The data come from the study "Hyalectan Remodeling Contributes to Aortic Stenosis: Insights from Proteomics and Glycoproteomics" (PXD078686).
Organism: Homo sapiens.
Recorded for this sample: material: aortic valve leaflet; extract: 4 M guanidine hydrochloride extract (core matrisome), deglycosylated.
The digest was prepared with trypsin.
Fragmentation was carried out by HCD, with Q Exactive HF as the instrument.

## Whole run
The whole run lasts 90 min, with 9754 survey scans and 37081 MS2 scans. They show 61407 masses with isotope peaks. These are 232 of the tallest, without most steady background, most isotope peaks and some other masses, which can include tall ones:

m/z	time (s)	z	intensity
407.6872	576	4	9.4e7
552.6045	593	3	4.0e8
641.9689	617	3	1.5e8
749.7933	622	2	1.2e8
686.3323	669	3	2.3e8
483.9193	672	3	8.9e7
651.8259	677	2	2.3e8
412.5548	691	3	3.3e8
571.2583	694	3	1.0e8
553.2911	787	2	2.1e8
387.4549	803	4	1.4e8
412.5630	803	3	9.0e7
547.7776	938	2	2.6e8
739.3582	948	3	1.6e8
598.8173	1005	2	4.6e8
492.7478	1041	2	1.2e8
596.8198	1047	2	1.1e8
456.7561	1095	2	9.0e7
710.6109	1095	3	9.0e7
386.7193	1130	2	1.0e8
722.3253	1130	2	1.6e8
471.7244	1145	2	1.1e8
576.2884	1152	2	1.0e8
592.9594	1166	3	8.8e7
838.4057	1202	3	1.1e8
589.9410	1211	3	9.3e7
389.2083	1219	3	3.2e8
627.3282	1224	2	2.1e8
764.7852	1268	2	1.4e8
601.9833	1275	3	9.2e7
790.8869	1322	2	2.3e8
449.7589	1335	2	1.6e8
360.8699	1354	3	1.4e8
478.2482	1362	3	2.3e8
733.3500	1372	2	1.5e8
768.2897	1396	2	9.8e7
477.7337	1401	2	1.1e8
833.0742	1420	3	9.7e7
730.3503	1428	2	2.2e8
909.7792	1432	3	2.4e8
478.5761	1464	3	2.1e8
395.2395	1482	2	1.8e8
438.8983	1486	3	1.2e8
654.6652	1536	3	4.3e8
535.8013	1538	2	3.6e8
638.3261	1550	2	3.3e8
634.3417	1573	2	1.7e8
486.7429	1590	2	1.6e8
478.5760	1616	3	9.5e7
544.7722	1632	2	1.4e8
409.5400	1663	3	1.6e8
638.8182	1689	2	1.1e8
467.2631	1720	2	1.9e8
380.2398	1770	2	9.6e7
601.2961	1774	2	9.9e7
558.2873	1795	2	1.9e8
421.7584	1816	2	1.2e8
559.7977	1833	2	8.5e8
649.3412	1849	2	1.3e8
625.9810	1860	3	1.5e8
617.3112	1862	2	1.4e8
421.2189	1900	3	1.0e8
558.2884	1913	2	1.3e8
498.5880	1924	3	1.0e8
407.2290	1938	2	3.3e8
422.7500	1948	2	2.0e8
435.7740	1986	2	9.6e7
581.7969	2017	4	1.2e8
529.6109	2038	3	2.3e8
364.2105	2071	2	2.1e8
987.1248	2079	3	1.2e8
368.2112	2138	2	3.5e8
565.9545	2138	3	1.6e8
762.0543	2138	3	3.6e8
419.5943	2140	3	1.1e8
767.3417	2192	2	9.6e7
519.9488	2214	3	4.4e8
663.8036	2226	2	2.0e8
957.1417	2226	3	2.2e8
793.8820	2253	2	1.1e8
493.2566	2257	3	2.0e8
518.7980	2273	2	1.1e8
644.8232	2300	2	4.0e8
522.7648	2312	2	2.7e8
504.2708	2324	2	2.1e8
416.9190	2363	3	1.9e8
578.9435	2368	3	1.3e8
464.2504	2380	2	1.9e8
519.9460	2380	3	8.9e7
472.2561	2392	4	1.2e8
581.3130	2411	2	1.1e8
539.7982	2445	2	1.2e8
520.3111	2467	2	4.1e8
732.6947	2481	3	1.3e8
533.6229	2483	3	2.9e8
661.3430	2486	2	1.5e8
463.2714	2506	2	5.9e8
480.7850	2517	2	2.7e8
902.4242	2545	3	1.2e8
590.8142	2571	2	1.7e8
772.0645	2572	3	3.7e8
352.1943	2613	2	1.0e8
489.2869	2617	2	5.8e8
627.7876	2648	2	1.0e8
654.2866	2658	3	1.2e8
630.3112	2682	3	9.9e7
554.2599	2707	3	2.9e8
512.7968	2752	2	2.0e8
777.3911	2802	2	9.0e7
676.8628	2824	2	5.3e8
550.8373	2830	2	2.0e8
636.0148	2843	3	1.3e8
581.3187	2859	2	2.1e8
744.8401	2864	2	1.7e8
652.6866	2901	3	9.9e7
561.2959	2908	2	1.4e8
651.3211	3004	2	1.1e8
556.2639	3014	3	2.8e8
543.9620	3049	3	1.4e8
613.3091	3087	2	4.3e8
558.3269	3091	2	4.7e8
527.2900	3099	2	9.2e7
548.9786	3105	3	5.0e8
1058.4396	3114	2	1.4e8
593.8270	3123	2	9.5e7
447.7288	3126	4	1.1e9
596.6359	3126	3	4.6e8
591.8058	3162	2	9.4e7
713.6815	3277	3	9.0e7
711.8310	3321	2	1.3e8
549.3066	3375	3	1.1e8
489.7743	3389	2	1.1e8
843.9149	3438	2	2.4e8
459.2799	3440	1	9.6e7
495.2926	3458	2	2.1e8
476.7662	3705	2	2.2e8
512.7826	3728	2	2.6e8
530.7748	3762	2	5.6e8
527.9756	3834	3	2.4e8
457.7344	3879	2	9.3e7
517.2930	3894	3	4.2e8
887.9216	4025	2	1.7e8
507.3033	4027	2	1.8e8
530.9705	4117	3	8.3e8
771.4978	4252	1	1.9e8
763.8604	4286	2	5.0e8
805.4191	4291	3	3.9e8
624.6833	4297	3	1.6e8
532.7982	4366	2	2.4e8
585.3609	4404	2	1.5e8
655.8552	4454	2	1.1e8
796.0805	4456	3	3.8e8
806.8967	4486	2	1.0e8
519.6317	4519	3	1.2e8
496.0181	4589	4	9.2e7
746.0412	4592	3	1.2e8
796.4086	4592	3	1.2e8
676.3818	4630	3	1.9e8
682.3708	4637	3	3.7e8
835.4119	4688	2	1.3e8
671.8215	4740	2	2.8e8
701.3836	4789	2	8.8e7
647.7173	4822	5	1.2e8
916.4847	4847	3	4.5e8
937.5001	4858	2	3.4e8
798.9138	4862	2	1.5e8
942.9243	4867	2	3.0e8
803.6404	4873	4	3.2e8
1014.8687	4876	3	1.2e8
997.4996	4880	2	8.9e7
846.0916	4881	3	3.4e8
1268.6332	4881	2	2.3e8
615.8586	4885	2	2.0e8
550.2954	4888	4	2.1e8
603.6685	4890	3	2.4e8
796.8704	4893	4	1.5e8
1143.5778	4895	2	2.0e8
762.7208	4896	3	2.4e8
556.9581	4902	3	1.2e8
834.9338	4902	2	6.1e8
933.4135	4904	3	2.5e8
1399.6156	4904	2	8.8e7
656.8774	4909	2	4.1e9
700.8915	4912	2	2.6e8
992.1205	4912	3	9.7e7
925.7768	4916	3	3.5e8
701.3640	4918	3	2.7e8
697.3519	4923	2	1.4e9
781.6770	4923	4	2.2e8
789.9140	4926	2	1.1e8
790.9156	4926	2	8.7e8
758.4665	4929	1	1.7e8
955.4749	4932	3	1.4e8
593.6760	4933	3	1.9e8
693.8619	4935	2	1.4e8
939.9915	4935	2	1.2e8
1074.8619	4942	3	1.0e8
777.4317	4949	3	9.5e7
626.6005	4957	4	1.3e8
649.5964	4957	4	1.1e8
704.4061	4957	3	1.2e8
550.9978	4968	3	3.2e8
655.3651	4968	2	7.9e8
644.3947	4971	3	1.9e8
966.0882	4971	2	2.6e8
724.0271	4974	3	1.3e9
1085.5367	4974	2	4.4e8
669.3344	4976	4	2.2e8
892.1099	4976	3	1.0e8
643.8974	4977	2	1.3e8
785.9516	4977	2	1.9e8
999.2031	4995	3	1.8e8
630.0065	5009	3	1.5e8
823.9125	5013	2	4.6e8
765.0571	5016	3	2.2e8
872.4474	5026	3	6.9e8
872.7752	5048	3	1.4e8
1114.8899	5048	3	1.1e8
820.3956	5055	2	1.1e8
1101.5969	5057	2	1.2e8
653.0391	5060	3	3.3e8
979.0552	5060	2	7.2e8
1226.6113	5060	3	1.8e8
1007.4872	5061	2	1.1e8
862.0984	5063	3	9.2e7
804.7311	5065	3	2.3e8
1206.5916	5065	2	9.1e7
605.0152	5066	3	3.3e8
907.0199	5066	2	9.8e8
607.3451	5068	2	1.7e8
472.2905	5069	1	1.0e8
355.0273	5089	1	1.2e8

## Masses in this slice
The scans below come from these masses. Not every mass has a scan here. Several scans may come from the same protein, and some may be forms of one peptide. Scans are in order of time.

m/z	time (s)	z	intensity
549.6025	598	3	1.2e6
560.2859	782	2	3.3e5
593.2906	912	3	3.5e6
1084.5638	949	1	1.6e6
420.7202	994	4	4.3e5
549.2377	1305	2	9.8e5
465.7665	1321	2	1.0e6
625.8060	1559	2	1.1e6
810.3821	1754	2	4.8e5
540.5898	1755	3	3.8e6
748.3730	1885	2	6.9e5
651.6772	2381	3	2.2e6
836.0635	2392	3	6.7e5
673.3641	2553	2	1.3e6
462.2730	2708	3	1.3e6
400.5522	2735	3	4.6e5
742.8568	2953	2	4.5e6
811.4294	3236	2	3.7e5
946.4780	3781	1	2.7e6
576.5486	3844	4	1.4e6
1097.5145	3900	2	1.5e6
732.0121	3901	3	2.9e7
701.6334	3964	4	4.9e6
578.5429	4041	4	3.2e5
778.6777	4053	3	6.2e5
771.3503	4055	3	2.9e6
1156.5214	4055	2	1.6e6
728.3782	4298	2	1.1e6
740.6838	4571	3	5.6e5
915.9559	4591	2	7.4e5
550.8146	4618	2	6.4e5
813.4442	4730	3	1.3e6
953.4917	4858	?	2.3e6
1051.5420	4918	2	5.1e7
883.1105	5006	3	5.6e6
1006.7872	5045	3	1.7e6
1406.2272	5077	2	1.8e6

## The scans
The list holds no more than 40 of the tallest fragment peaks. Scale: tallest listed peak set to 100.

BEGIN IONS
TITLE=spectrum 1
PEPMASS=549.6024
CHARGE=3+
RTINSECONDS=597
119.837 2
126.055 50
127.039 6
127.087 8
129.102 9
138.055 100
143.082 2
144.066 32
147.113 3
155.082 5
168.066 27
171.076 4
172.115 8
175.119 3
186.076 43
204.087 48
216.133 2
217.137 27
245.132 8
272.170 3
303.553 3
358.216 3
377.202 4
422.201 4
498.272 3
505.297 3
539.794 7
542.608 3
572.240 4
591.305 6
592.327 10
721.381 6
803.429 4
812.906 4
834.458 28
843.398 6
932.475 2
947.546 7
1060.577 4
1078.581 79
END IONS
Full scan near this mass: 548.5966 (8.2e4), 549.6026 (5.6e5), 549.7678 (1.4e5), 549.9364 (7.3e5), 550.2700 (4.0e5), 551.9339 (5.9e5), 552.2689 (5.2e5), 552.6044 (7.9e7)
Interpreted peaks:
* 147.113 = y1
* 377.202 = y3
* 505.297 = y4
* 592.327 = y5
* 721.381 = y6
* 834.458 = y7
* 947.546 = y8
* 245.132 = b2
* 358.216 = b3
* 803.429 = b7
* 932.475 = b8
* 129.102 = y1-H2O
* 217.137 = a2
* 138.055 = HexNAc fragment oxonium
* 144.066 = HexNAc fragment oxonium
* 168.066 = HexNAc-2H2O oxonium
* 186.076 = HexNAc-H2O oxonium
* 204.087 = HexNAc oxonium
* 539.794 = Y0²⁺
* 1078.581 = Y0
* 216.133 = int SK
First choice: MILESKTEK plus O-linked sugar of composition HexNAc2Hex1 (+568.212 Da), site not determined
Certainty: 90%
Protein: Versican core protein (VCAN, P13611)

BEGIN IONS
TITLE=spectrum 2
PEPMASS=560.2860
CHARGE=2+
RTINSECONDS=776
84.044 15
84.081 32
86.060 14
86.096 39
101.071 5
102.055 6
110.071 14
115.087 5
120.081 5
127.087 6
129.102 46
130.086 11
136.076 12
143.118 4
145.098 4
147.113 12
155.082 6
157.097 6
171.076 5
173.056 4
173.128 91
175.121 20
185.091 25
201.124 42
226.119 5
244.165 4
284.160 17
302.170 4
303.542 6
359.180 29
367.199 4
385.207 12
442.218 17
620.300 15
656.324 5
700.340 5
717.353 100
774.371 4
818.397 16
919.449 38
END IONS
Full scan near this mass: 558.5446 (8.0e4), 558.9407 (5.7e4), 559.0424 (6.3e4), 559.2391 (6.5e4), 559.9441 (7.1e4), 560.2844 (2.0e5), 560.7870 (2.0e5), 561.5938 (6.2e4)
Interpreted peaks:
* 175.121 = y1
* 620.300 = y5
* 717.353 = y6
* 359.180 = y6²⁺
* 818.397 = y7
* 919.449 = y8
* 201.124 = b2
* 302.170 = b3
* 284.160 = b3-H2O
* 385.207 = b4-H2O
* 173.128 = a2
* 84.044 = immonium E-H2O
* 86.096 = immonium L/I
* 101.071 = immonium Q
* 102.055 = immonium E
First choice: SLTTPTQSER
Certainty: 99%
Protein: Versican core protein (VCAN, P13611)

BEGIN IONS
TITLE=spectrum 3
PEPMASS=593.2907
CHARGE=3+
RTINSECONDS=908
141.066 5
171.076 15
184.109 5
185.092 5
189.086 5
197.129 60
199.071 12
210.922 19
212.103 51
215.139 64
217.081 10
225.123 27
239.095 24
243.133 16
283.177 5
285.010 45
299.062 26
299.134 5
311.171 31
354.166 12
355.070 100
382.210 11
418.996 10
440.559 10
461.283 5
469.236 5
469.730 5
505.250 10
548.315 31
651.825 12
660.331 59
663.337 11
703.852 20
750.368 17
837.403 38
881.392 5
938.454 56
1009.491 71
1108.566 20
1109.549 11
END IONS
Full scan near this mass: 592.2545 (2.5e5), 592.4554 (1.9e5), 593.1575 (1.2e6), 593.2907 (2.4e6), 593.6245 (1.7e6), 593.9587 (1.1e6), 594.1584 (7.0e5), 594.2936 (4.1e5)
Interpreted peaks:
* 461.283 = y4
* 548.315 = y5
* 663.337 = y6
* 750.368 = y7
* 837.403 = y8
* 938.454 = y9
* 469.730 = y9²⁺
* 1009.491 = y10
* 505.250 = y10²⁺
* 1108.566 = y11
* 660.331 = y13²⁺
* 703.852 = y14²⁺
* 243.133 = b2
* 651.825 = y13-NH3²⁺
* 225.123 = b2-H2O
* 354.166 = b3-H2O
* 215.139 = a2
* 171.076 = int TS-H2O
* 184.109 = int PN-CO
* 185.092 = int SP
* 189.086 = int TS
* 199.071 = int ES-H2O
* 212.103 = int PN
* 217.081 = int ES
* 299.134 = int SPN
* 311.171 = int PNV
* 382.210 = int PNVA
First choice: ELESPNVATSSDSGTRK
Certainty: 99%
Protein: Versican core protein (VCAN, P13611)

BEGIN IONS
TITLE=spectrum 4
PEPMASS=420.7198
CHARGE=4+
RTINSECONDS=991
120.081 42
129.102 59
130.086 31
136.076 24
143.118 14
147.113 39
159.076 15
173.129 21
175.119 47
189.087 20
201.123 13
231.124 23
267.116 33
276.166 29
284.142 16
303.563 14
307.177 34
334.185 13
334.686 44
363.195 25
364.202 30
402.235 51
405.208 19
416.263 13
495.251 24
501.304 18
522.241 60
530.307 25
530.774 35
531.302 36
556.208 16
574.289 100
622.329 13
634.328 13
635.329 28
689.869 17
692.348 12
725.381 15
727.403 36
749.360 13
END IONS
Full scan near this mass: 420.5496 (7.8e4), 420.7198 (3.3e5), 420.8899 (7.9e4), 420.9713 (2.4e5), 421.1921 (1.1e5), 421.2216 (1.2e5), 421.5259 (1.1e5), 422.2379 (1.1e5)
Interpreted peaks:
* 147.113 = y1
* 402.235 = y4
* 501.304 = y5
* 727.403 = y7
* 364.202 = y7²⁺
* 689.869 = y13²⁺
* 129.102 = y1-H2O
* 130.086 = y1-NH3
* 201.123 = y2-NH3
First choice: VSDGSLEKHPEVPSAK
Certainty: 90%
Protein: Versican core protein (VCAN, P13611)

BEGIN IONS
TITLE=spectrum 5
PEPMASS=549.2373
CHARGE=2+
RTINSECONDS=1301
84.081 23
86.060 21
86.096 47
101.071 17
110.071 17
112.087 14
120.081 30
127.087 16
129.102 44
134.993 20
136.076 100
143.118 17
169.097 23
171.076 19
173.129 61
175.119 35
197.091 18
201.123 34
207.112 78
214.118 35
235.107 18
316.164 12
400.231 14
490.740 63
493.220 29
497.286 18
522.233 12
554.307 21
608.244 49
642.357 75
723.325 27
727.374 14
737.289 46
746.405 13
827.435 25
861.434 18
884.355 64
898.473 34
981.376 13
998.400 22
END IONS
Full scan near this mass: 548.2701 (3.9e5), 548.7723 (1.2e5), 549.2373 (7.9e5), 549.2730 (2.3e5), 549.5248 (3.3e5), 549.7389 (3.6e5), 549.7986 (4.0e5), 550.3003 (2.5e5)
Interpreted peaks:
* 175.119 = y1
* 493.220 = y4
* 608.244 = y5
* 737.289 = y6
* 884.355 = y7
* 998.400 = y8
* 214.118 = b2
* 316.164 = y3-NH3
* 981.376 = y8-NH3
* 197.091 = b2-NH3
* 112.087 = immonium R-NH3
* 120.081 = immonium F
First choice: VNFEDC[+57.0215]TGR
Certainty: 99%
Protein: Cadherin-1 (CDH1, P12830)

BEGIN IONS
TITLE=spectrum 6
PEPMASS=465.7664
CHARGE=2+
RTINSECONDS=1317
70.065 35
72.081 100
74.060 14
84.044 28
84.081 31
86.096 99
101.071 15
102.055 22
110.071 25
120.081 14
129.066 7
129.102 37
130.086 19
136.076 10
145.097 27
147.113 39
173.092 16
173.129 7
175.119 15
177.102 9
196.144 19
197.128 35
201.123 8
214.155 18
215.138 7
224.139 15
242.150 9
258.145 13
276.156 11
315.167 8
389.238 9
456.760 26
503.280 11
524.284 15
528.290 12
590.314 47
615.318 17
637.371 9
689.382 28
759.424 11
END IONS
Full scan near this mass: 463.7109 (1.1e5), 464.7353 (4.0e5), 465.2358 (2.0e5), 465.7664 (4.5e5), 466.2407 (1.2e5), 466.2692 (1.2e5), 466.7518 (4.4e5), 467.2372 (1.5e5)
Interpreted peaks:
* 147.113 = y1
* 276.156 = y2
* 389.238 = y3
* 503.280 = y4
* 590.314 = y5
* 689.382 = y6
* 242.150 = b2
* 129.102 = y1-H2O
* 130.086 = y1-NH3
* 258.145 = y2-H2O
* 224.139 = b2-H2O
* 524.284 = b5-H2O
* 637.371 = b6-H2O
* 101.071 = a1
* 214.155 = a2
* 456.760 = p-H2O²⁺
* 315.167 = int SNL
* 72.081 = immonium V
* 84.044 = immonium E-H2O
* 84.081 = immonium K-NH3
* 86.096 = immonium L/I
* 102.055 = immonium E
First choice: QLVSNLEK
Certainty: 99%
Protein: Myosin-11 (MYH11, P35749)

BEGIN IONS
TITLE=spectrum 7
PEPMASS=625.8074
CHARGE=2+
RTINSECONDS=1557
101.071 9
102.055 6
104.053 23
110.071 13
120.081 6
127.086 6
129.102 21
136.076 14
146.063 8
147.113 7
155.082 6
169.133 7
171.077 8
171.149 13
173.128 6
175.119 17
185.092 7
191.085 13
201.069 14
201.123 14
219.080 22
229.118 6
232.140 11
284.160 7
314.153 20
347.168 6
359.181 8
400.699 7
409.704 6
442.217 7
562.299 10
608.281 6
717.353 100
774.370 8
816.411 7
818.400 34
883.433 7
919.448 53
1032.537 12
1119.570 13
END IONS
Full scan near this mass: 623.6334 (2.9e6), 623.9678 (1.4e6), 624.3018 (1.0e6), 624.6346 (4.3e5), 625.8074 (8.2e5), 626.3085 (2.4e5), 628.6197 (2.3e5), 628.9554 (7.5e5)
Against scan 2, this peptide measures about 131.04 Da heavier. The peaks in common include scan 2's y1, y6, y6²⁺, y7 and y8.
Interpreted peaks:
* 175.119 = y1
* 717.353 = y6
* 359.181 = y6²⁺
* 818.400 = y7
* 409.704 = y7²⁺
* 919.448 = y8
* 1032.537 = y9
* 1119.570 = y10
* 219.080 = b2
* 400.699 = y7-H2O²⁺
* 201.069 = b2-H2O
* 314.153 = b3-H2O
* 191.085 = a2
* 173.128 = int SL-CO
* 201.123 = int SL
* 101.071 = immonium Q
* 102.055 = immonium E
* 104.053 = immonium M
First choice: MSLTTPTQSER
Certainty: 99%
Protein: Versican core protein (VCAN, P13611)

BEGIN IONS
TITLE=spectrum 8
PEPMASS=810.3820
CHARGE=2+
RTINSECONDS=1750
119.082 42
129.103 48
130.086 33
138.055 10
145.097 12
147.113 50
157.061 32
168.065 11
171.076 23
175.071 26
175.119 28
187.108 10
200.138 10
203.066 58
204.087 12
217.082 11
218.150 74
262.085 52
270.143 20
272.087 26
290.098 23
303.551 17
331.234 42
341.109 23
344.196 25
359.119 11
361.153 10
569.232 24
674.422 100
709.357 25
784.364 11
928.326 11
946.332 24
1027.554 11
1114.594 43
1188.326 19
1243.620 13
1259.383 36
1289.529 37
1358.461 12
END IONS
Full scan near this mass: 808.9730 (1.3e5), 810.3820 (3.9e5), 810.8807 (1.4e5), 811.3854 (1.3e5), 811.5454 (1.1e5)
Interpreted peaks:
* 147.113 = y1
* 218.150 = y2
* 331.234 = y3
* 674.422 = y6
* 1027.554 = y9
* 1114.594 = y10
* 1243.620 = y11
* 709.357 = y13²⁺
* 203.066 = b2
* 290.098 = b3
* 946.332 = b9
* 1289.529 = b12
* 129.103 = y1-H2O
* 130.086 = y1-NH3
* 200.138 = y2-H2O
* 272.087 = b3-H2O
* 359.119 = b4-H2O
* 928.326 = b9-H2O
* 175.071 = a2
* 217.082 = int SE
* 344.196 = int PFV
First choice: SDSSESDTHPFVIAK
Certainty: 99%
Protein: Versican core protein (VCAN, P13611)

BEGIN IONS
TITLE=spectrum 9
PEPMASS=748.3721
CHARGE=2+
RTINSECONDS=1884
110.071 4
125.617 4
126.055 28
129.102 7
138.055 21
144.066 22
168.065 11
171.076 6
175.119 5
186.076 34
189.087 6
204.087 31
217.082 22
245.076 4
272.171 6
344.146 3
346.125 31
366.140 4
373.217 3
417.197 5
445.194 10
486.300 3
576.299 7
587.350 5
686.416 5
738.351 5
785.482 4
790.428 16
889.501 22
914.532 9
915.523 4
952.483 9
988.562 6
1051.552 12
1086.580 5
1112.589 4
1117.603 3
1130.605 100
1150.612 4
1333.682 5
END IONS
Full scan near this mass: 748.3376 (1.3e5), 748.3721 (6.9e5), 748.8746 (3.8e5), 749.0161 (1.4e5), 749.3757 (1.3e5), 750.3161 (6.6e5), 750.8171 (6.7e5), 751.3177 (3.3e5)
Interpreted peaks:
* 175.119 = y1
* 272.171 = y2
* 373.217 = y3
* 486.300 = y4
* 587.350 = y5
* 686.416 = y6
* 785.482 = y7
* 914.532 = y8
* 217.082 = b2
* 346.125 = b3
* 445.194 = b4
* 189.087 = a2
* 417.197 = a4
* 138.055 = HexNAc fragment oxonium
* 144.066 = HexNAc fragment oxonium
* 168.065 = HexNAc-2H2O oxonium
* 186.076 = HexNAc-H2O oxonium
* 204.087 = HexNAc oxonium
* 366.140 = HexHexNAc oxonium
* 1130.605 = Y0
* 1333.682 = Y1
* 245.076 = int DE
* 344.146 = int DEV
First choice: TDEVVTLTPR, carrying O-linked sugar of composition HexNAc1Hex1 (+365.132 Da) at an undetermined site
Certainty: 90%
Protein: Versican core protein (VCAN, P13611)

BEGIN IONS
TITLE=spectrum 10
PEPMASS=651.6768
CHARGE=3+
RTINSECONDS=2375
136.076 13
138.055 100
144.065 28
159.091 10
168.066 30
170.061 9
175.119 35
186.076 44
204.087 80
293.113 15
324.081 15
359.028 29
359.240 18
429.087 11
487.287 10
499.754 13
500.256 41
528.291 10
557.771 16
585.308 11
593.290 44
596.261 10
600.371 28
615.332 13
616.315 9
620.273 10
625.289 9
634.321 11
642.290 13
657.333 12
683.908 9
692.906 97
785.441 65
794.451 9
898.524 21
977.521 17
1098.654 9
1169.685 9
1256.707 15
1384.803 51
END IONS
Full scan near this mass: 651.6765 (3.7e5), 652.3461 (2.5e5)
Interpreted peaks:
* 785.441 = y7
* 898.524 = y8
* 1169.685 = y11
* 1256.707 = y12
* 487.287 = b5
* 600.371 = b6
* 138.055 = HexNAc fragment oxonium
* 144.065 = HexNAc fragment oxonium
* 168.066 = HexNAc-2H2O oxonium
* 186.076 = HexNAc-H2O oxonium
* 204.087 = HexNAc oxonium
* 692.906 = Y0²⁺
* 794.451 = Y1²⁺
* 1384.803 = Y0
First choice: KSATVIPEIEGIK and O-linked sugar of composition HexNAc2Hex1 (+568.212 Da), position not fixed by the fragments
Certainty: 90%
Protein: Versican core protein (VCAN, P13611)

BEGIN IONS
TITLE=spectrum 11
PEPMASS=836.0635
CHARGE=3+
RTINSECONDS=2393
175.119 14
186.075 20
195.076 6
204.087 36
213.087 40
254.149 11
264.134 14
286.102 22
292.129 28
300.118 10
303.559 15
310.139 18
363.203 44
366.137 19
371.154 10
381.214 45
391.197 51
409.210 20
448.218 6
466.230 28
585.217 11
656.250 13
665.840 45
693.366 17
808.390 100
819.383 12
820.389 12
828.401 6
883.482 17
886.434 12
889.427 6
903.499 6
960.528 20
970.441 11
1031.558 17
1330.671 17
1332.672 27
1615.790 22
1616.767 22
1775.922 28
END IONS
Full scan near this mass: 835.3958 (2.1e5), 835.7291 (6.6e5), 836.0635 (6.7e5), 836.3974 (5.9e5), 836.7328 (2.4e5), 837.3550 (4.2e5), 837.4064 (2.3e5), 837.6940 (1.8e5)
Interpreted peaks: none made
First choice: no peptide assigned

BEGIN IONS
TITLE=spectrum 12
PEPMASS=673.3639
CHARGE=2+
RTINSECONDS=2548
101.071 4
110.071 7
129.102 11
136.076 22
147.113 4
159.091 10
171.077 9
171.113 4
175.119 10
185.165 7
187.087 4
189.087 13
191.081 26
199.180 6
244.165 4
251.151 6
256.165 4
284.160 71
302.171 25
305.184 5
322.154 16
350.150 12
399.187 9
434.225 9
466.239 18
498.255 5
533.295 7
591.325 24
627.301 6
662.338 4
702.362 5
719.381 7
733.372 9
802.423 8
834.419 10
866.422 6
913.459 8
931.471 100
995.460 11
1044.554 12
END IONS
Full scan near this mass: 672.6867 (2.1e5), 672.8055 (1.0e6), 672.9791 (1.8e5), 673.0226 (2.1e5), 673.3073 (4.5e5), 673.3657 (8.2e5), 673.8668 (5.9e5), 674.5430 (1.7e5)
Interpreted peaks:
* 147.113 = y1
* 305.184 = y3
* 434.225 = y4
* 533.295 = y5
* 662.338 = y6
* 733.372 = y7
* 834.419 = y8
* 931.471 = y9
* 466.239 = y9²⁺
* 1044.554 = y10
* 189.087 = b2
* 302.171 = b3
* 129.102 = y1-H2O
* 913.459 = y9-H2O
* 171.077 = b2-H2O
* 284.160 = b3-H2O
* 399.187 = int PTAE
* 498.255 = int PTAEV
* 627.301 = int PTAEVE
First choice: STILPTAEVEGTK
Certainty: 99%
Protein: Versican core protein (VCAN, P13611)
Looks chimeric with: YWEM[+15.9949]QPATFR/2 at m/z 672.81, with y1 175.119, b2 350.150, y5 591.325, y6 719.381, y7 866.422, y8 995.460

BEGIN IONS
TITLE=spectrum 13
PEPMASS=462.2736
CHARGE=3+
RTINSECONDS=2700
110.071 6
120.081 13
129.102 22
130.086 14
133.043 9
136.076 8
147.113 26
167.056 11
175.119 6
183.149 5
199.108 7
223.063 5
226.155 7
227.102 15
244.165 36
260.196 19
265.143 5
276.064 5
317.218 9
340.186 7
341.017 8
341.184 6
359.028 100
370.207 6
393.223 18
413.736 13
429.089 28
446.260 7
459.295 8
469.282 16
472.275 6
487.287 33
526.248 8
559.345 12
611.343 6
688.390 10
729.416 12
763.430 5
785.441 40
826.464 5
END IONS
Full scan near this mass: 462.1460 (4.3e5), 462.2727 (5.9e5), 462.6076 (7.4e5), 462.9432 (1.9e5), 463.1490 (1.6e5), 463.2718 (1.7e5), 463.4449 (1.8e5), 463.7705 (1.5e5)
Interpreted peaks:
* 147.113 = y1
* 260.196 = y2
* 317.218 = y3
* 446.260 = y4
* 559.345 = y5
* 688.390 = y6
* 785.441 = y7
* 393.223 = y7²⁺
* 487.287 = b5
* 826.464 = b8
* 413.736 = b8²⁺
* 129.102 = y1-H2O
* 130.086 = y1-NH3
* 199.108 = b2-NH3
* 370.207 = b4-H2O
* 611.343 = b12-NH3²⁺
* 459.295 = a5
* 227.102 = int PE
* 340.186 = int IPE
* 526.248 = int PEIEG
First choice: KSATVIPEIEGIK
Certainty: 99%
Protein: Versican core protein (VCAN, P13611)

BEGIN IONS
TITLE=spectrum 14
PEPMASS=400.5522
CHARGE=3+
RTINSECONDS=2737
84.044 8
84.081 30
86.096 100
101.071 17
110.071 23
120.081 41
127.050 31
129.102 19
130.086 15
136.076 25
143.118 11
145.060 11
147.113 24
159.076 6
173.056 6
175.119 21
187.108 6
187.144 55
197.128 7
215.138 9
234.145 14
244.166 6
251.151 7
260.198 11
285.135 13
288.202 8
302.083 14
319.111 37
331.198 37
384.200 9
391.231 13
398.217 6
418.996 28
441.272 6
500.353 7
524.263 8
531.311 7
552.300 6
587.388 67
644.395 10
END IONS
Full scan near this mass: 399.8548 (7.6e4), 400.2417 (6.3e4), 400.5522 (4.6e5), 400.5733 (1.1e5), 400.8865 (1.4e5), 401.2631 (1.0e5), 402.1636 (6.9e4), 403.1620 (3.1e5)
Interpreted peaks:
* 147.113 = y1
* 234.145 = y2
* 331.198 = y3
* 531.311 = y5
* 644.395 = y6
* 391.231 = y7²⁺
* 173.056 = b2
* 129.102 = y1-H2O
* 130.086 = y1-NH3
* 145.060 = a2
* 384.200 = int VFH
* 398.217 = int FHL
* 84.081 = immonium K-NH3
* 86.096 = immonium L/I
* 110.071 = immonium H
* 120.081 = immonium F
First choice: GDVFHLTVPSK
Certainty: 99%
Protein: Versican core protein (VCAN, P13611)

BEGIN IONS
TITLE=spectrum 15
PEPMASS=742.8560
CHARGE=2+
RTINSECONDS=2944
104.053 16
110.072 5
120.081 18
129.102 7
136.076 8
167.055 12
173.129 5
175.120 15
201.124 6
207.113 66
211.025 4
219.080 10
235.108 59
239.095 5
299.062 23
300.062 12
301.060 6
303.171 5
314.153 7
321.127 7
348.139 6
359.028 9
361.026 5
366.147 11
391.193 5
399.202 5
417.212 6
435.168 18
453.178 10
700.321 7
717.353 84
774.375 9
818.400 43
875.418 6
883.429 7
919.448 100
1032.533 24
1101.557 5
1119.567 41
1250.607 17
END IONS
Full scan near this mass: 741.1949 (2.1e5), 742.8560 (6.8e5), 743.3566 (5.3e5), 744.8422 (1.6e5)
Compared with scan 7, the neutral mass is about 234.10 Da heavier. Recurring here: scan 7's y1, y6, y7, y8, y9 and y10. Moved by the same mass: that scan's b2 to 453.178 (b4 here).
Interpreted peaks:
* 175.120 = y1
* 391.193 = y3
* 717.353 = y6
* 818.400 = y7
* 919.448 = y8
* 1032.533 = y9
* 1119.567 = y10
* 1250.607 = y11
* 235.108 = b2
* 366.147 = b3
* 453.178 = b4
* 700.321 = y6-NH3
* 1101.557 = y10-H2O
* 348.139 = b3-H2O
* 435.168 = b4-H2O
* 207.113 = a2
* 173.129 = int SL-CO
* 201.124 = int SL
* 219.080 = int MS
* 104.053 = immonium M
* 120.081 = immonium F
First choice: SFMSLTTPTQSER
Certainty: 99%
Protein: Versican core protein (VCAN, P13611)

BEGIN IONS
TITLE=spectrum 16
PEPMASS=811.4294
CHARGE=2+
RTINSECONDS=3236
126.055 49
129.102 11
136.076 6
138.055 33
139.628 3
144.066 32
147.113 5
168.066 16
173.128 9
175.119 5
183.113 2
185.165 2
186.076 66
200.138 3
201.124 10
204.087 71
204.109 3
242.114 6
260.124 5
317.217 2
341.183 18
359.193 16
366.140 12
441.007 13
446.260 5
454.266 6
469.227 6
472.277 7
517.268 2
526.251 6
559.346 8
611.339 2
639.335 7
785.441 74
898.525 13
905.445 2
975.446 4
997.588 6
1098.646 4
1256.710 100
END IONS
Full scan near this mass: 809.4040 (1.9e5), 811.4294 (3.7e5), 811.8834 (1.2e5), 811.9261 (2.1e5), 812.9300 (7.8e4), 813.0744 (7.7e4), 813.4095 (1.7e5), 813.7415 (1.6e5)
Interpreted peaks:
* 147.113 = y1
* 317.217 = y3
* 446.260 = y4
* 559.346 = y5
* 785.441 = y7
* 898.525 = y8
* 997.588 = y9
* 1098.646 = y10
* 260.124 = b3
* 359.193 = b4
* 472.277 = b5
* 129.102 = y1-H2O
* 242.114 = b3-H2O
* 341.183 = b4-H2O
* 454.266 = b5-H2O
* 138.055 = HexNAc fragment oxonium
* 144.066 = HexNAc fragment oxonium
* 168.066 = HexNAc-2H2O oxonium
* 186.076 = HexNAc-H2O oxonium
* 204.087 = HexNAc oxonium
* 366.140 = HexHexNAc oxonium
* 1256.710 = Y0
* 173.128 = int TV-CO
* 183.113 = int TV-H2O
* 201.124 = int TV
* 469.227 = int PEIE
* 526.251 = int PEIEG
* 639.335 = int PEIEGI
First choice: SATVIPEIEGIK + O-linked sugar of composition HexNAc1Hex1 (+365.132 Da) (site open)
Certainty: 90%
Protein: Versican core protein (VCAN, P13611)

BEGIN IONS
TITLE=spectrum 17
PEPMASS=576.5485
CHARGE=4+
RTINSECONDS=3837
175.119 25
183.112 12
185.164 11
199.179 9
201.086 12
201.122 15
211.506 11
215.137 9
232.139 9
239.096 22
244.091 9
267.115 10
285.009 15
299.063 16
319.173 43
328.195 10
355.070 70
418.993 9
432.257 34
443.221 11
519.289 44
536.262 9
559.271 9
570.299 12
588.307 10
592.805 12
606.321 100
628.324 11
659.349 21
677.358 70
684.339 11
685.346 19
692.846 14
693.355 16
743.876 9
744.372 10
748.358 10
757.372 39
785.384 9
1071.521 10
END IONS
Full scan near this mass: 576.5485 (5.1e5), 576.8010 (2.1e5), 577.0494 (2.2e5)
Interpreted peaks:
* 175.119 = y1
* 232.139 = y2
* 319.173 = y3
* 432.257 = y4
* 519.289 = y5
* 606.321 = y6
* 677.358 = y7
* 328.195 = b3
* 443.221 = b4
* 685.346 = b6
* 1071.521 = b9
* 536.262 = b9²⁺
* 592.805 = b10²⁺
* 628.324 = b11²⁺
* 692.846 = b12²⁺
* 757.372 = b13²⁺
* 588.307 = y6-H2O
* 659.349 = y7-H2O
* 684.339 = b12-NH3²⁺
* 748.358 = b13-H2O²⁺
* 183.112 = int SL-H2O
* 201.086 = int AE
* 201.122 = int SL
First choice: KQADLEKEELAEELASSLSGR
Certainty: 99%
Protein: Myosin-11 (MYH11, P35749)

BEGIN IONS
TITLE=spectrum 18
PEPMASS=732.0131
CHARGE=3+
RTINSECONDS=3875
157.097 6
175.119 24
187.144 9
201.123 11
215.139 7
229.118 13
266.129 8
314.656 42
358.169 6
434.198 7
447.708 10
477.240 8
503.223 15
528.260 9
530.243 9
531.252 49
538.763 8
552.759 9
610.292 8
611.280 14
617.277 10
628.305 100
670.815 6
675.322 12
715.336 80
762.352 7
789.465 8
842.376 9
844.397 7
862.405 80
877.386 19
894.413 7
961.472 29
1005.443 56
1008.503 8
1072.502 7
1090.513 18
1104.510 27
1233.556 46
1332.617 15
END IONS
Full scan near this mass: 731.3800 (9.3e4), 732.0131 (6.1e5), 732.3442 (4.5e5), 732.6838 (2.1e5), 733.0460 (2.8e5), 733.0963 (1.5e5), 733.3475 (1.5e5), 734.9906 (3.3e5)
Interpreted peaks:
* 175.119 = y1
* 434.198 = y4
* 531.252 = y5
* 266.129 = y5²⁺
* 628.305 = y6
* 314.656 = y6²⁺
* 715.336 = y7
* 358.169 = y7²⁺
* 862.405 = y8
* 961.472 = y9
* 1090.513 = y10
* 528.260 = b5
* 675.322 = b6
* 762.352 = b7
* 877.386 = b8
* 1005.443 = b9
* 503.223 = b9²⁺
* 1104.510 = b10
* 552.759 = b10²⁺
* 1233.556 = b11
* 617.277 = b11²⁺
* 1332.617 = b12
* 610.292 = y6-H2O
* 611.280 = y6-NH3
* 844.397 = y8-H2O
* 1072.502 = y10-H2O
* 201.123 = int VE-CO
* 229.118 = int VE
First choice: YGGLHFSDQVEVFSPPGSDR
Certainty: 99%
Protein: Collagen alpha-2(VI) chain (COL6A2, P12110)

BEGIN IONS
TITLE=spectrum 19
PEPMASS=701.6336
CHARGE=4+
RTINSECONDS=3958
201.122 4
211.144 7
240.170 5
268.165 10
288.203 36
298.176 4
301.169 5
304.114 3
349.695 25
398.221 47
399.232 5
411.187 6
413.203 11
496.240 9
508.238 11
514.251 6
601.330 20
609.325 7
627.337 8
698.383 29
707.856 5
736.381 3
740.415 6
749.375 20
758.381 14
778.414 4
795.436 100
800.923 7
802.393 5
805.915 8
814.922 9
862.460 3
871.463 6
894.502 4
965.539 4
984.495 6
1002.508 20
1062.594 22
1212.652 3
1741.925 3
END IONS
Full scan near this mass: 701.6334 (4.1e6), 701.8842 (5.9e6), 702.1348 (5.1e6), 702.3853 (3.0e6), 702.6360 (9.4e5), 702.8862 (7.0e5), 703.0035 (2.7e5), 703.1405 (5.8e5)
Interpreted peaks: none made
First choice: no peptide assigned

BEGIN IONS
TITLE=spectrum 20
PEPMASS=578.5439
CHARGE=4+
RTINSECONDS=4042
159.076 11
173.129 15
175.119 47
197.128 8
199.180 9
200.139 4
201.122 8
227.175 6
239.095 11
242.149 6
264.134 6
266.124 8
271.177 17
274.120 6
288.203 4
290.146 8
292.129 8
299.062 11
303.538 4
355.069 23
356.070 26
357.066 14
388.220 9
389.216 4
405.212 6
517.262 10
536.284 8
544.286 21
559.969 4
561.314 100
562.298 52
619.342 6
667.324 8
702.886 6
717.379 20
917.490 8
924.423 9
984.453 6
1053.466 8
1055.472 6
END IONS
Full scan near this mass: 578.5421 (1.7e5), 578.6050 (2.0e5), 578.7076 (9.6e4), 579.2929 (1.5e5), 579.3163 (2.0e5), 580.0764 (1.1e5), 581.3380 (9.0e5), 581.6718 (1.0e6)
Interpreted peaks:
* 175.119 = y1
* 290.146 = y2
* 389.216 = y3
* 536.284 = y4
* 667.324 = y5
* 924.423 = y7
* 1053.466 = y8
* 242.149 = b2
* 561.314 = b11²⁺
* 271.177 = a3
* 266.124 = int GAH
First choice: LQGAHLTSILSHEEQMFVN[+0.9840]R
Certainty: 90%
Protein: Versican core protein (VCAN, P13611)

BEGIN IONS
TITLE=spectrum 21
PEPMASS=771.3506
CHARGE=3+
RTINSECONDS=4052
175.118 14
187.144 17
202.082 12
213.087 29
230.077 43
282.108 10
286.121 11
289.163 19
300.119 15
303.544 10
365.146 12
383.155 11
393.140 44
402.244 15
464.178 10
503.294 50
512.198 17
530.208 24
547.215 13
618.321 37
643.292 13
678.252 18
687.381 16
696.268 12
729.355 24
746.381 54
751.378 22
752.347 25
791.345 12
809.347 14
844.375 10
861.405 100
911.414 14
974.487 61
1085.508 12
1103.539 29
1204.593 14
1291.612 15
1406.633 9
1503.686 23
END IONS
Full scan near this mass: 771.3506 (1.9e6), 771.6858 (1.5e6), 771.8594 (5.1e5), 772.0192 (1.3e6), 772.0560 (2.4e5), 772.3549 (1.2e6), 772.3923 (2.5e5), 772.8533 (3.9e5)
Interpreted peaks:
* 175.118 = y1
* 289.163 = y2
* 402.244 = y3
* 503.294 = y4
* 618.321 = y5
* 746.381 = y6
* 861.405 = y7
* 974.487 = y8
* 1103.539 = y9
* 1204.593 = y10
* 1291.612 = y11
* 1406.633 = y12
* 1503.686 = y13
* 752.347 = y13²⁺
* 230.077 = b2
* 393.140 = b3
* 464.178 = b4
* 696.268 = b6
* 809.347 = b7
* 729.355 = y6-NH3
* 844.375 = y7-NH3
* 1085.508 = y9-H2O
* 547.215 = b5-H2O
* 678.252 = b6-H2O
* 791.345 = b7-H2O
* 202.082 = a2
* 365.146 = a3
* 213.087 = int PD
* 282.108 = int PDS-H2O
* 300.119 = int PDS
* 530.208 = int PDSTE
* 643.292 = int PDSTEI
First choice: NDYATMLPDSTEIDQDTINR
Certainty: 99%
Protein: Collagen alpha-2(VI) chain (COL6A2, P12110)

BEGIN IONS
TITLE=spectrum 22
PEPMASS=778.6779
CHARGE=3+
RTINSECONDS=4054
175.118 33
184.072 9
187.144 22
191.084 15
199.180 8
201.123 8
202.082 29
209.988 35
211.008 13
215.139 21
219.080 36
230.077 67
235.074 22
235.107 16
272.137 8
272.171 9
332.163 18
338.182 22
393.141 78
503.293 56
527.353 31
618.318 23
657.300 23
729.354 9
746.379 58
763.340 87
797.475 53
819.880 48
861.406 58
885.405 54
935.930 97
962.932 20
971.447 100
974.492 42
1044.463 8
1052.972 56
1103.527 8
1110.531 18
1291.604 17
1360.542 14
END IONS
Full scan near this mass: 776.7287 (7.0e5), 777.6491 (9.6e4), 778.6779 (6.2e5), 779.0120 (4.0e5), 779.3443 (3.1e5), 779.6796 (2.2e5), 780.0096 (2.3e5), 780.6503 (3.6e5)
Against scan 21, this peptide measures about 21.98 Da heavier. The peaks in common include scan 21's y1, y4, y5, y6, y7, y8, y9 and y11. Shifted by that mass, divided by the ion's charge: that scan's y13²⁺ to 763.340.
Interpreted peaks:
* 175.118 = y1
* 503.293 = y4
* 618.318 = y5
* 746.379 = y6
* 861.406 = y7
* 974.492 = y8
* 1103.527 = y9
* 1291.604 = y11
* 763.340 = y13²⁺
* 819.880 = y14²⁺
* 885.405 = y15²⁺
* 935.930 = y16²⁺
* 971.447 = y17²⁺
* 1052.972 = y18²⁺
* 230.077 = b2
* 393.141 = b3
* 1360.542 = b12
* 272.137 = y2-NH3
* 729.354 = y6-NH3
* 962.932 = y17-NH3²⁺
* 1044.463 = y18-NH3²⁺
* 202.082 = a2
* 187.144 = int TI-CO
* 215.139 = int TI
* 235.107 = int YA
First choice: NDYATMLPDSTEIDQDTINR, carrying a sodium ion in place of a proton (+21.982 Da) at an undetermined site
Certainty: 90%
Protein: Collagen alpha-2(VI) chain (COL6A2, P12110)

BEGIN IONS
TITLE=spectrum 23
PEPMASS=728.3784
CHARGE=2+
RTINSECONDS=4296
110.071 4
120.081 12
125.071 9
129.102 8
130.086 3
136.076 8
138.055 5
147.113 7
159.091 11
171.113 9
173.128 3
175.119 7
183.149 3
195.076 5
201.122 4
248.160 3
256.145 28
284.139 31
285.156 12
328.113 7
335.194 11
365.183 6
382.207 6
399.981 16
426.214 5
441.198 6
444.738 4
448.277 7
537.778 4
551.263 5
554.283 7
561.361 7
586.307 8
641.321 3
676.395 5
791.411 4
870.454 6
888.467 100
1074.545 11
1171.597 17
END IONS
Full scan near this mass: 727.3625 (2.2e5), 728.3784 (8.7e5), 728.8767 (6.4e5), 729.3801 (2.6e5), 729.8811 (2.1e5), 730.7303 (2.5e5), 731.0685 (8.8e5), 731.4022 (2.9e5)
Interpreted peaks:
* 147.113 = y1
* 248.160 = y2
* 335.194 = y3
* 448.277 = y4
* 561.361 = y5
* 676.395 = y6
* 791.411 = y7
* 888.467 = y8
* 444.738 = y8²⁺
* 1074.545 = y9
* 537.778 = y9²⁺
* 1171.597 = y10
* 586.307 = y10²⁺
* 171.113 = b2
* 285.156 = b3
* 382.207 = b4
* 129.102 = y1-H2O
* 130.086 = y1-NH3
* 870.454 = y8-H2O
* 365.183 = b4-NH3
* 551.263 = b5-NH3
* 173.128 = int LS-CO
* 201.122 = int LS
* 256.145 = int PW-CO
* 284.139 = int PW
* 328.113 = int PDD
* 441.198 = int PDDL
* 554.283 = int PDDLL
* 159.091 = immonium W
First choice: IGNPWPDDLLSTK
Certainty: 99%
Protein: Versican core protein (VCAN, P13611)

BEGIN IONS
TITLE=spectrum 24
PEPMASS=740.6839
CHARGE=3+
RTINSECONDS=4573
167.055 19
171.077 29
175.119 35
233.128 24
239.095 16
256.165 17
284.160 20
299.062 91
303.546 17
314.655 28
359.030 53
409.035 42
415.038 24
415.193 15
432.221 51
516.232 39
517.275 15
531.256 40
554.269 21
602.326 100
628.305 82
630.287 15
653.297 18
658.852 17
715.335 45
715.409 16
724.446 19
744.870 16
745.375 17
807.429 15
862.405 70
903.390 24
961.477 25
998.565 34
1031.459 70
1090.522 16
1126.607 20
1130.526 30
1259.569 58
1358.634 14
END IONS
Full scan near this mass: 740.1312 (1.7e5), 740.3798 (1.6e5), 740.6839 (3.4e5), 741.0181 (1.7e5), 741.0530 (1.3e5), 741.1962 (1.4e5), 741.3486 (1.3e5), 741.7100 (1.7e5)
Interpreted peaks:
* 175.119 = y1
* 531.256 = y5
* 628.305 = y6
* 314.655 = y6²⁺
* 715.335 = y7
* 862.405 = y8
* 961.477 = y9
* 1090.522 = y10
* 554.269 = b5
* 903.390 = b8
* 1031.459 = b9
* 516.232 = b9²⁺
* 1130.526 = b10
* 1259.569 = b11
* 630.287 = b11²⁺
* 1358.634 = b12
First choice: [+26.0157]-YGGLHFSDQVEVFSPPGSDR
Certainty: 45%
Protein: Collagen alpha-2(VI) chain (COL6A2, P12110), if the peptide is right

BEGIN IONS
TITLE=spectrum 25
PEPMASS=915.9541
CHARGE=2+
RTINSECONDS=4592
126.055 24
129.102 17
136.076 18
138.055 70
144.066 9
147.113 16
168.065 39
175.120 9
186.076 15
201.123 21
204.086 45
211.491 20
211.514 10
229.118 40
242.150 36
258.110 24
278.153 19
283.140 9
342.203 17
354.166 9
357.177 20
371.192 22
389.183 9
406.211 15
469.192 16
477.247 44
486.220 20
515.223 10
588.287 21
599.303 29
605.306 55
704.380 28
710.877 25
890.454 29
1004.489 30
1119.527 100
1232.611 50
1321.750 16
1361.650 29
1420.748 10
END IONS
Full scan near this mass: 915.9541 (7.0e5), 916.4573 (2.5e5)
Interpreted peaks:
* 147.113 = y1
* 278.153 = y2
* 406.211 = y3
* 477.247 = y4
* 605.306 = y5
* 704.380 = y6
* 890.454 = y7
* 1004.489 = y8
* 1119.527 = y9
* 1232.611 = y10
* 1361.650 = y11
* 229.118 = b2
* 342.203 = b3
* 599.303 = b5
* 129.102 = y1-H2O
* 389.183 = y3-NH3
* 588.287 = y5-NH3
* 201.123 = a2
* 242.150 = int LQ
* 258.110 = int QE
* 357.177 = int DLQ
* 371.192 = int LQE
* 486.220 = int DLQE
* 515.223 = int N[+0.9840]NWV
First choice: LDLQEIN[+0.9840]NWVQAQMK
Certainty: 95%
Next best: LDLQEINN[+0.9840]WVQAQMK - 5%
Positional isomers that this scan does not fully resolve.
Protein: Pigment epithelium-derived factor (SERPINF1, P36955)

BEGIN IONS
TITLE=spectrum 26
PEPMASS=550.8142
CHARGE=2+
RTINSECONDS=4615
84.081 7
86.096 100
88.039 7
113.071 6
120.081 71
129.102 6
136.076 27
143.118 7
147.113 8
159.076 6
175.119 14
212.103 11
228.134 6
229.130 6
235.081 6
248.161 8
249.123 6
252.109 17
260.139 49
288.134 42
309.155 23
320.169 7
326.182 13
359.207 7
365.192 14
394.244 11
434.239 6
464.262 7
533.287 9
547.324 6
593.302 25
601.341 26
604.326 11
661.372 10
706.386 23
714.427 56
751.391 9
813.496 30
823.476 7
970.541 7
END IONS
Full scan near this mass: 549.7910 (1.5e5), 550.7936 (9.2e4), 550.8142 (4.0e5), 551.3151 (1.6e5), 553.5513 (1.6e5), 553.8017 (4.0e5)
Interpreted peaks:
* 175.119 = y1
* 601.341 = y5
* 714.427 = y6
* 813.496 = y7
* 288.134 = b2
* 113.071 = a1
* 260.139 = a2
* 359.207 = a3
* 228.134 = int IN
* 86.096 = immonium L/I
* 120.081 = immonium F
First choice: [+26.0157]-NFVINVVNR
Certainty: 80%
Protein: Collagen alpha-2(VI) chain (COL6A2, P12110), if the peptide is right

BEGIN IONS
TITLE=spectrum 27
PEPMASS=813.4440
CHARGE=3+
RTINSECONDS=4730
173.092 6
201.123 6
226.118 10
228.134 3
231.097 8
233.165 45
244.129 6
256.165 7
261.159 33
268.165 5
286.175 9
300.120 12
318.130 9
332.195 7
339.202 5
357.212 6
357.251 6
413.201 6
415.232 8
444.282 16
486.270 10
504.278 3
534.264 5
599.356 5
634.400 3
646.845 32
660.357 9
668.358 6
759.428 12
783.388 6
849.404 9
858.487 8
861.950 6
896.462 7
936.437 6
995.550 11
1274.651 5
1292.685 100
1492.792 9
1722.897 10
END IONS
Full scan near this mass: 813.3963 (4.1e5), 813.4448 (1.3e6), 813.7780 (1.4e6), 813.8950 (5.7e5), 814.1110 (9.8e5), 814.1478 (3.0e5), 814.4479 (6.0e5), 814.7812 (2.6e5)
Interpreted peaks:
* 357.251 = y3
* 444.282 = y4
* 660.357 = y6
* 759.428 = y7
* 858.487 = y8
* 995.550 = y9
* 1292.685 = y12
* 646.845 = y12²⁺
* 1492.792 = y14
* 1722.897 = y16
* 861.950 = y16²⁺
* 261.159 = b2
* 332.195 = b3
* 504.278 = b5
* 1274.651 = y12-H2O
* 415.232 = b4-H2O
* 486.270 = b5-H2O
* 599.356 = b6-H2O
* 233.165 = a2
* 173.092 = int AT
* 201.123 = int VT
* 226.118 = int ATA-H2O
* 231.097 = int TE
* 244.129 = int ATA
* 268.165 = int LAT-H2O
* 286.175 = int LAT
* 300.120 = int DSP
* 318.130 = int TES
* 357.212 = int LATA
* 413.201 = int DSPI
* 534.264 = int PAEHV
First choice: FLATALVTESIPAEHVVTDSPIK
Certainty: 99%
Protein: Versican core protein (VCAN, P13611)

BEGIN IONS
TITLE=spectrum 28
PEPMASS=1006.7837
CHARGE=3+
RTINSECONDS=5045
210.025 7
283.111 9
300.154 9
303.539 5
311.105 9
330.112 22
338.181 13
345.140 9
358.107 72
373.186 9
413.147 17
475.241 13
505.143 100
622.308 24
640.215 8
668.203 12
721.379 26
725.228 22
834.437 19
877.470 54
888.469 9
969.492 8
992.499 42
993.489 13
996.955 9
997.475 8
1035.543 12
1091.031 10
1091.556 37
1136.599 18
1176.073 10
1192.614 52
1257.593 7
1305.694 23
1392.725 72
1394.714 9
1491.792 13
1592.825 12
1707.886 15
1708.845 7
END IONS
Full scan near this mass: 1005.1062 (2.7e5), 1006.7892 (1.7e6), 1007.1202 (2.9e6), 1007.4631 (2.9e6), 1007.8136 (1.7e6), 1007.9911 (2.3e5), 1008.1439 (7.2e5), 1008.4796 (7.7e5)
Interpreted peaks:
* 338.181 = y2
* 475.241 = y3
* 622.308 = y4
* 721.379 = y5
* 877.470 = y7
* 992.499 = y8
* 1091.556 = y9
* 1192.614 = y10
* 1305.694 = y11
* 1392.725 = y12
* 1491.792 = y13
* 1592.825 = y14
* 1707.886 = y15
* 1091.031 = y19²⁺
* 1176.073 = y21²⁺
* 1257.593 = y22²⁺
* 358.107 = b3
* 505.143 = b4
* 668.203 = b5
* 725.228 = b6
* 330.112 = a3
* 283.111 = int M[+15.9949]Y-CO
* 300.154 = int GIE
* 311.105 = int M[+15.9949]Y
* 345.140 = int DTQ
First choice: C[+39.9949]DVM[+15.9949]YGIEDTQDTVSLTVDGVVFHYR
Certainty: 70%
Protein: Versican core protein (VCAN, P13611), if the peptide is right

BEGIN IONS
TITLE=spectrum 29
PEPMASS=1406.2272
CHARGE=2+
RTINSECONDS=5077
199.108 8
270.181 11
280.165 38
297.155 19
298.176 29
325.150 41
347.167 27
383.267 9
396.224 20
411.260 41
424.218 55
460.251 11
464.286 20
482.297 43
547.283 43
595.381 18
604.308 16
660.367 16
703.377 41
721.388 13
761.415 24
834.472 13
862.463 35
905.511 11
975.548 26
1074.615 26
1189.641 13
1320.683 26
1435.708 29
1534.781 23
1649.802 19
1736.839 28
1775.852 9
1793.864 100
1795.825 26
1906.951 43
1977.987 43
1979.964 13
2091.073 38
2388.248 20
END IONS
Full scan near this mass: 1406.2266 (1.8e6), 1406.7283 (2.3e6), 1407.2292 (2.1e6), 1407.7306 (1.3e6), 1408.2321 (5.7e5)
Interpreted peaks:
* 347.167 = y3
* 460.251 = y4
* 547.283 = y5
* 660.367 = y6
* 761.415 = y7
* 862.463 = y8
* 975.548 = y9
* 1074.615 = y10
* 1189.641 = y11
* 1320.683 = y12
* 1435.708 = y13
* 1534.781 = y14
* 1649.802 = y15
* 1736.839 = y16
* 1793.864 = y17
* 1906.951 = y18
* 1977.987 = y19
* 2091.073 = y20
* 2388.248 = y23
* 325.150 = b3
* 424.218 = b4
* 721.388 = b7
* 834.472 = b8
* 905.511 = b9
* 1775.852 = y17-H2O
* 604.308 = b6-H2O
* 703.377 = b7-H2O
* 297.155 = a3
* 396.224 = a4
* 199.108 = int PT
* 280.165 = int VPT-H2O
* 298.176 = int VPT
* 411.260 = int PTVL
* 482.297 = int PTVLA
* 595.381 = int PTVLAL
First choice: [-17.0265]-QNVVPTVLALGSDVDMDVLTTLSLGDR
Certainty: 99%
Protein: Collagen alpha-2(VI) chain (COL6A2, P12110)

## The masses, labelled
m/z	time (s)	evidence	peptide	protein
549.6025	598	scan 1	MILESKTEK plus O-linked sugar of composition HexNAc2Hex1 (+568.212 Da), site not determined	VCAN
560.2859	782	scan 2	SLTTPTQSER	VCAN
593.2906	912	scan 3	ELESPNVATSSDSGTRK	VCAN
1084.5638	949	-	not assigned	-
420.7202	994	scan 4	VSDGSLEKHPEVPSAK	VCAN
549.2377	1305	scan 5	VNFEDC[+57.0215]TGR	CDH1
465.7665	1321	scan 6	QLVSNLEK	MYH11
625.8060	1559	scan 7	MSLTTPTQSER	VCAN
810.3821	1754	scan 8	SDSSESDTHPFVIAK	VCAN
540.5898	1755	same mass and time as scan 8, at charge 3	SDSSESDTHPFVIAK	VCAN
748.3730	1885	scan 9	TDEVVTLTPR and O-linked sugar of composition HexNAc1Hex1 (+365.132 Da), position not fixed by the fragments	VCAN
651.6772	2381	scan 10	KSATVIPEIEGIK with O-linked sugar of composition HexNAc2Hex1 (+568.212 Da); the site is not settled	VCAN
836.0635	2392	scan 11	not assigned	-
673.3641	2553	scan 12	STILPTAEVEGTK	VCAN
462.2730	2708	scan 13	KSATVIPEIEGIK	VCAN
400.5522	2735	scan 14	GDVFHLTVPSK	VCAN
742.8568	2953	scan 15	SFMSLTTPTQSER	VCAN
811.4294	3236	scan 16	SATVIPEIEGIK, carrying O-linked sugar of composition HexNAc1Hex1 (+365.132 Da) at an undetermined site	VCAN
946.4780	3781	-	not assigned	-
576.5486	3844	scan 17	KQADLEKEELAEELASSLSGR	MYH11
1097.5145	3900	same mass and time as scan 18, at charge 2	YGGLHFSDQVEVFSPPGSDR	COL6A2
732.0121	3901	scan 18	YGGLHFSDQVEVFSPPGSDR	COL6A2
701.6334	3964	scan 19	not assigned	-
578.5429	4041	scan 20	LQGAHLTSILSHEEQMFVN[+0.9840]R	VCAN
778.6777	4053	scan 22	NDYATMLPDSTEIDQDTINR with a sodium ion in place of a proton (+21.982 Da) (unlocalised)	COL6A2
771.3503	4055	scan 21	NDYATMLPDSTEIDQDTINR	COL6A2
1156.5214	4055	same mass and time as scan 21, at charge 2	NDYATMLPDSTEIDQDTINR	COL6A2
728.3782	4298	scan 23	IGNPWPDDLLSTK	VCAN
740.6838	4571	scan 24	[+26.0157]-YGGLHFSDQVEVFSPPGSDR (only a guess)	COL6A2, if the peptide is right
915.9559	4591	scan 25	LDLQEIN[+0.9840]NWVQAQMK (site uncertain)	SERPINF1
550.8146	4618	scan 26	[+26.0157]-NFVINVVNR (uncertain)	COL6A2, if the peptide is right
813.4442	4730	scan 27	FLATALVTESIPAEHVVTDSPIK	VCAN
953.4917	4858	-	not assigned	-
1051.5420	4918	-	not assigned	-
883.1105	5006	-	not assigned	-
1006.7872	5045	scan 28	C[+39.9949]DVM[+15.9949]YGIEDTQDTVSLTVDGVVFHYR (uncertain)	VCAN, if the peptide is right
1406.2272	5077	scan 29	[-17.0265]-QNVVPTVLALGSDVDMDVLTTLSLGDR	COL6A2

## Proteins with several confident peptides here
- Scans 1, 2, 3, 4, 7, 8, 9, 10, 12, 13, 14, 15, 16, 20, 23 and 27: 15 peptides of Versican core protein (VCAN, P13611). These scans cover residues 250-260, 525-533, 1116-1125, 1444-1458, 1604-1616, 1755-1784, 2058-2070, 2206-2228, 2460-2475, 2698-2710 and 3199-3218 of its 3396 residues. Scan 28 may belong here too.
- Scans 6 and 17: 2 peptides of Myosin-11 (MYH11, P35749). These scans cover residues 1441-1448 and 1704-1724 of its 1972 residues.
- Scans 18, 21, 22 and 29: 3 peptides of Collagen alpha-2(VI) chain (COL6A2, P12110). These scans cover residues 96-115, 214-233 and 967-993 of its 1019 residues. Scans 24 and 26 may belong here too.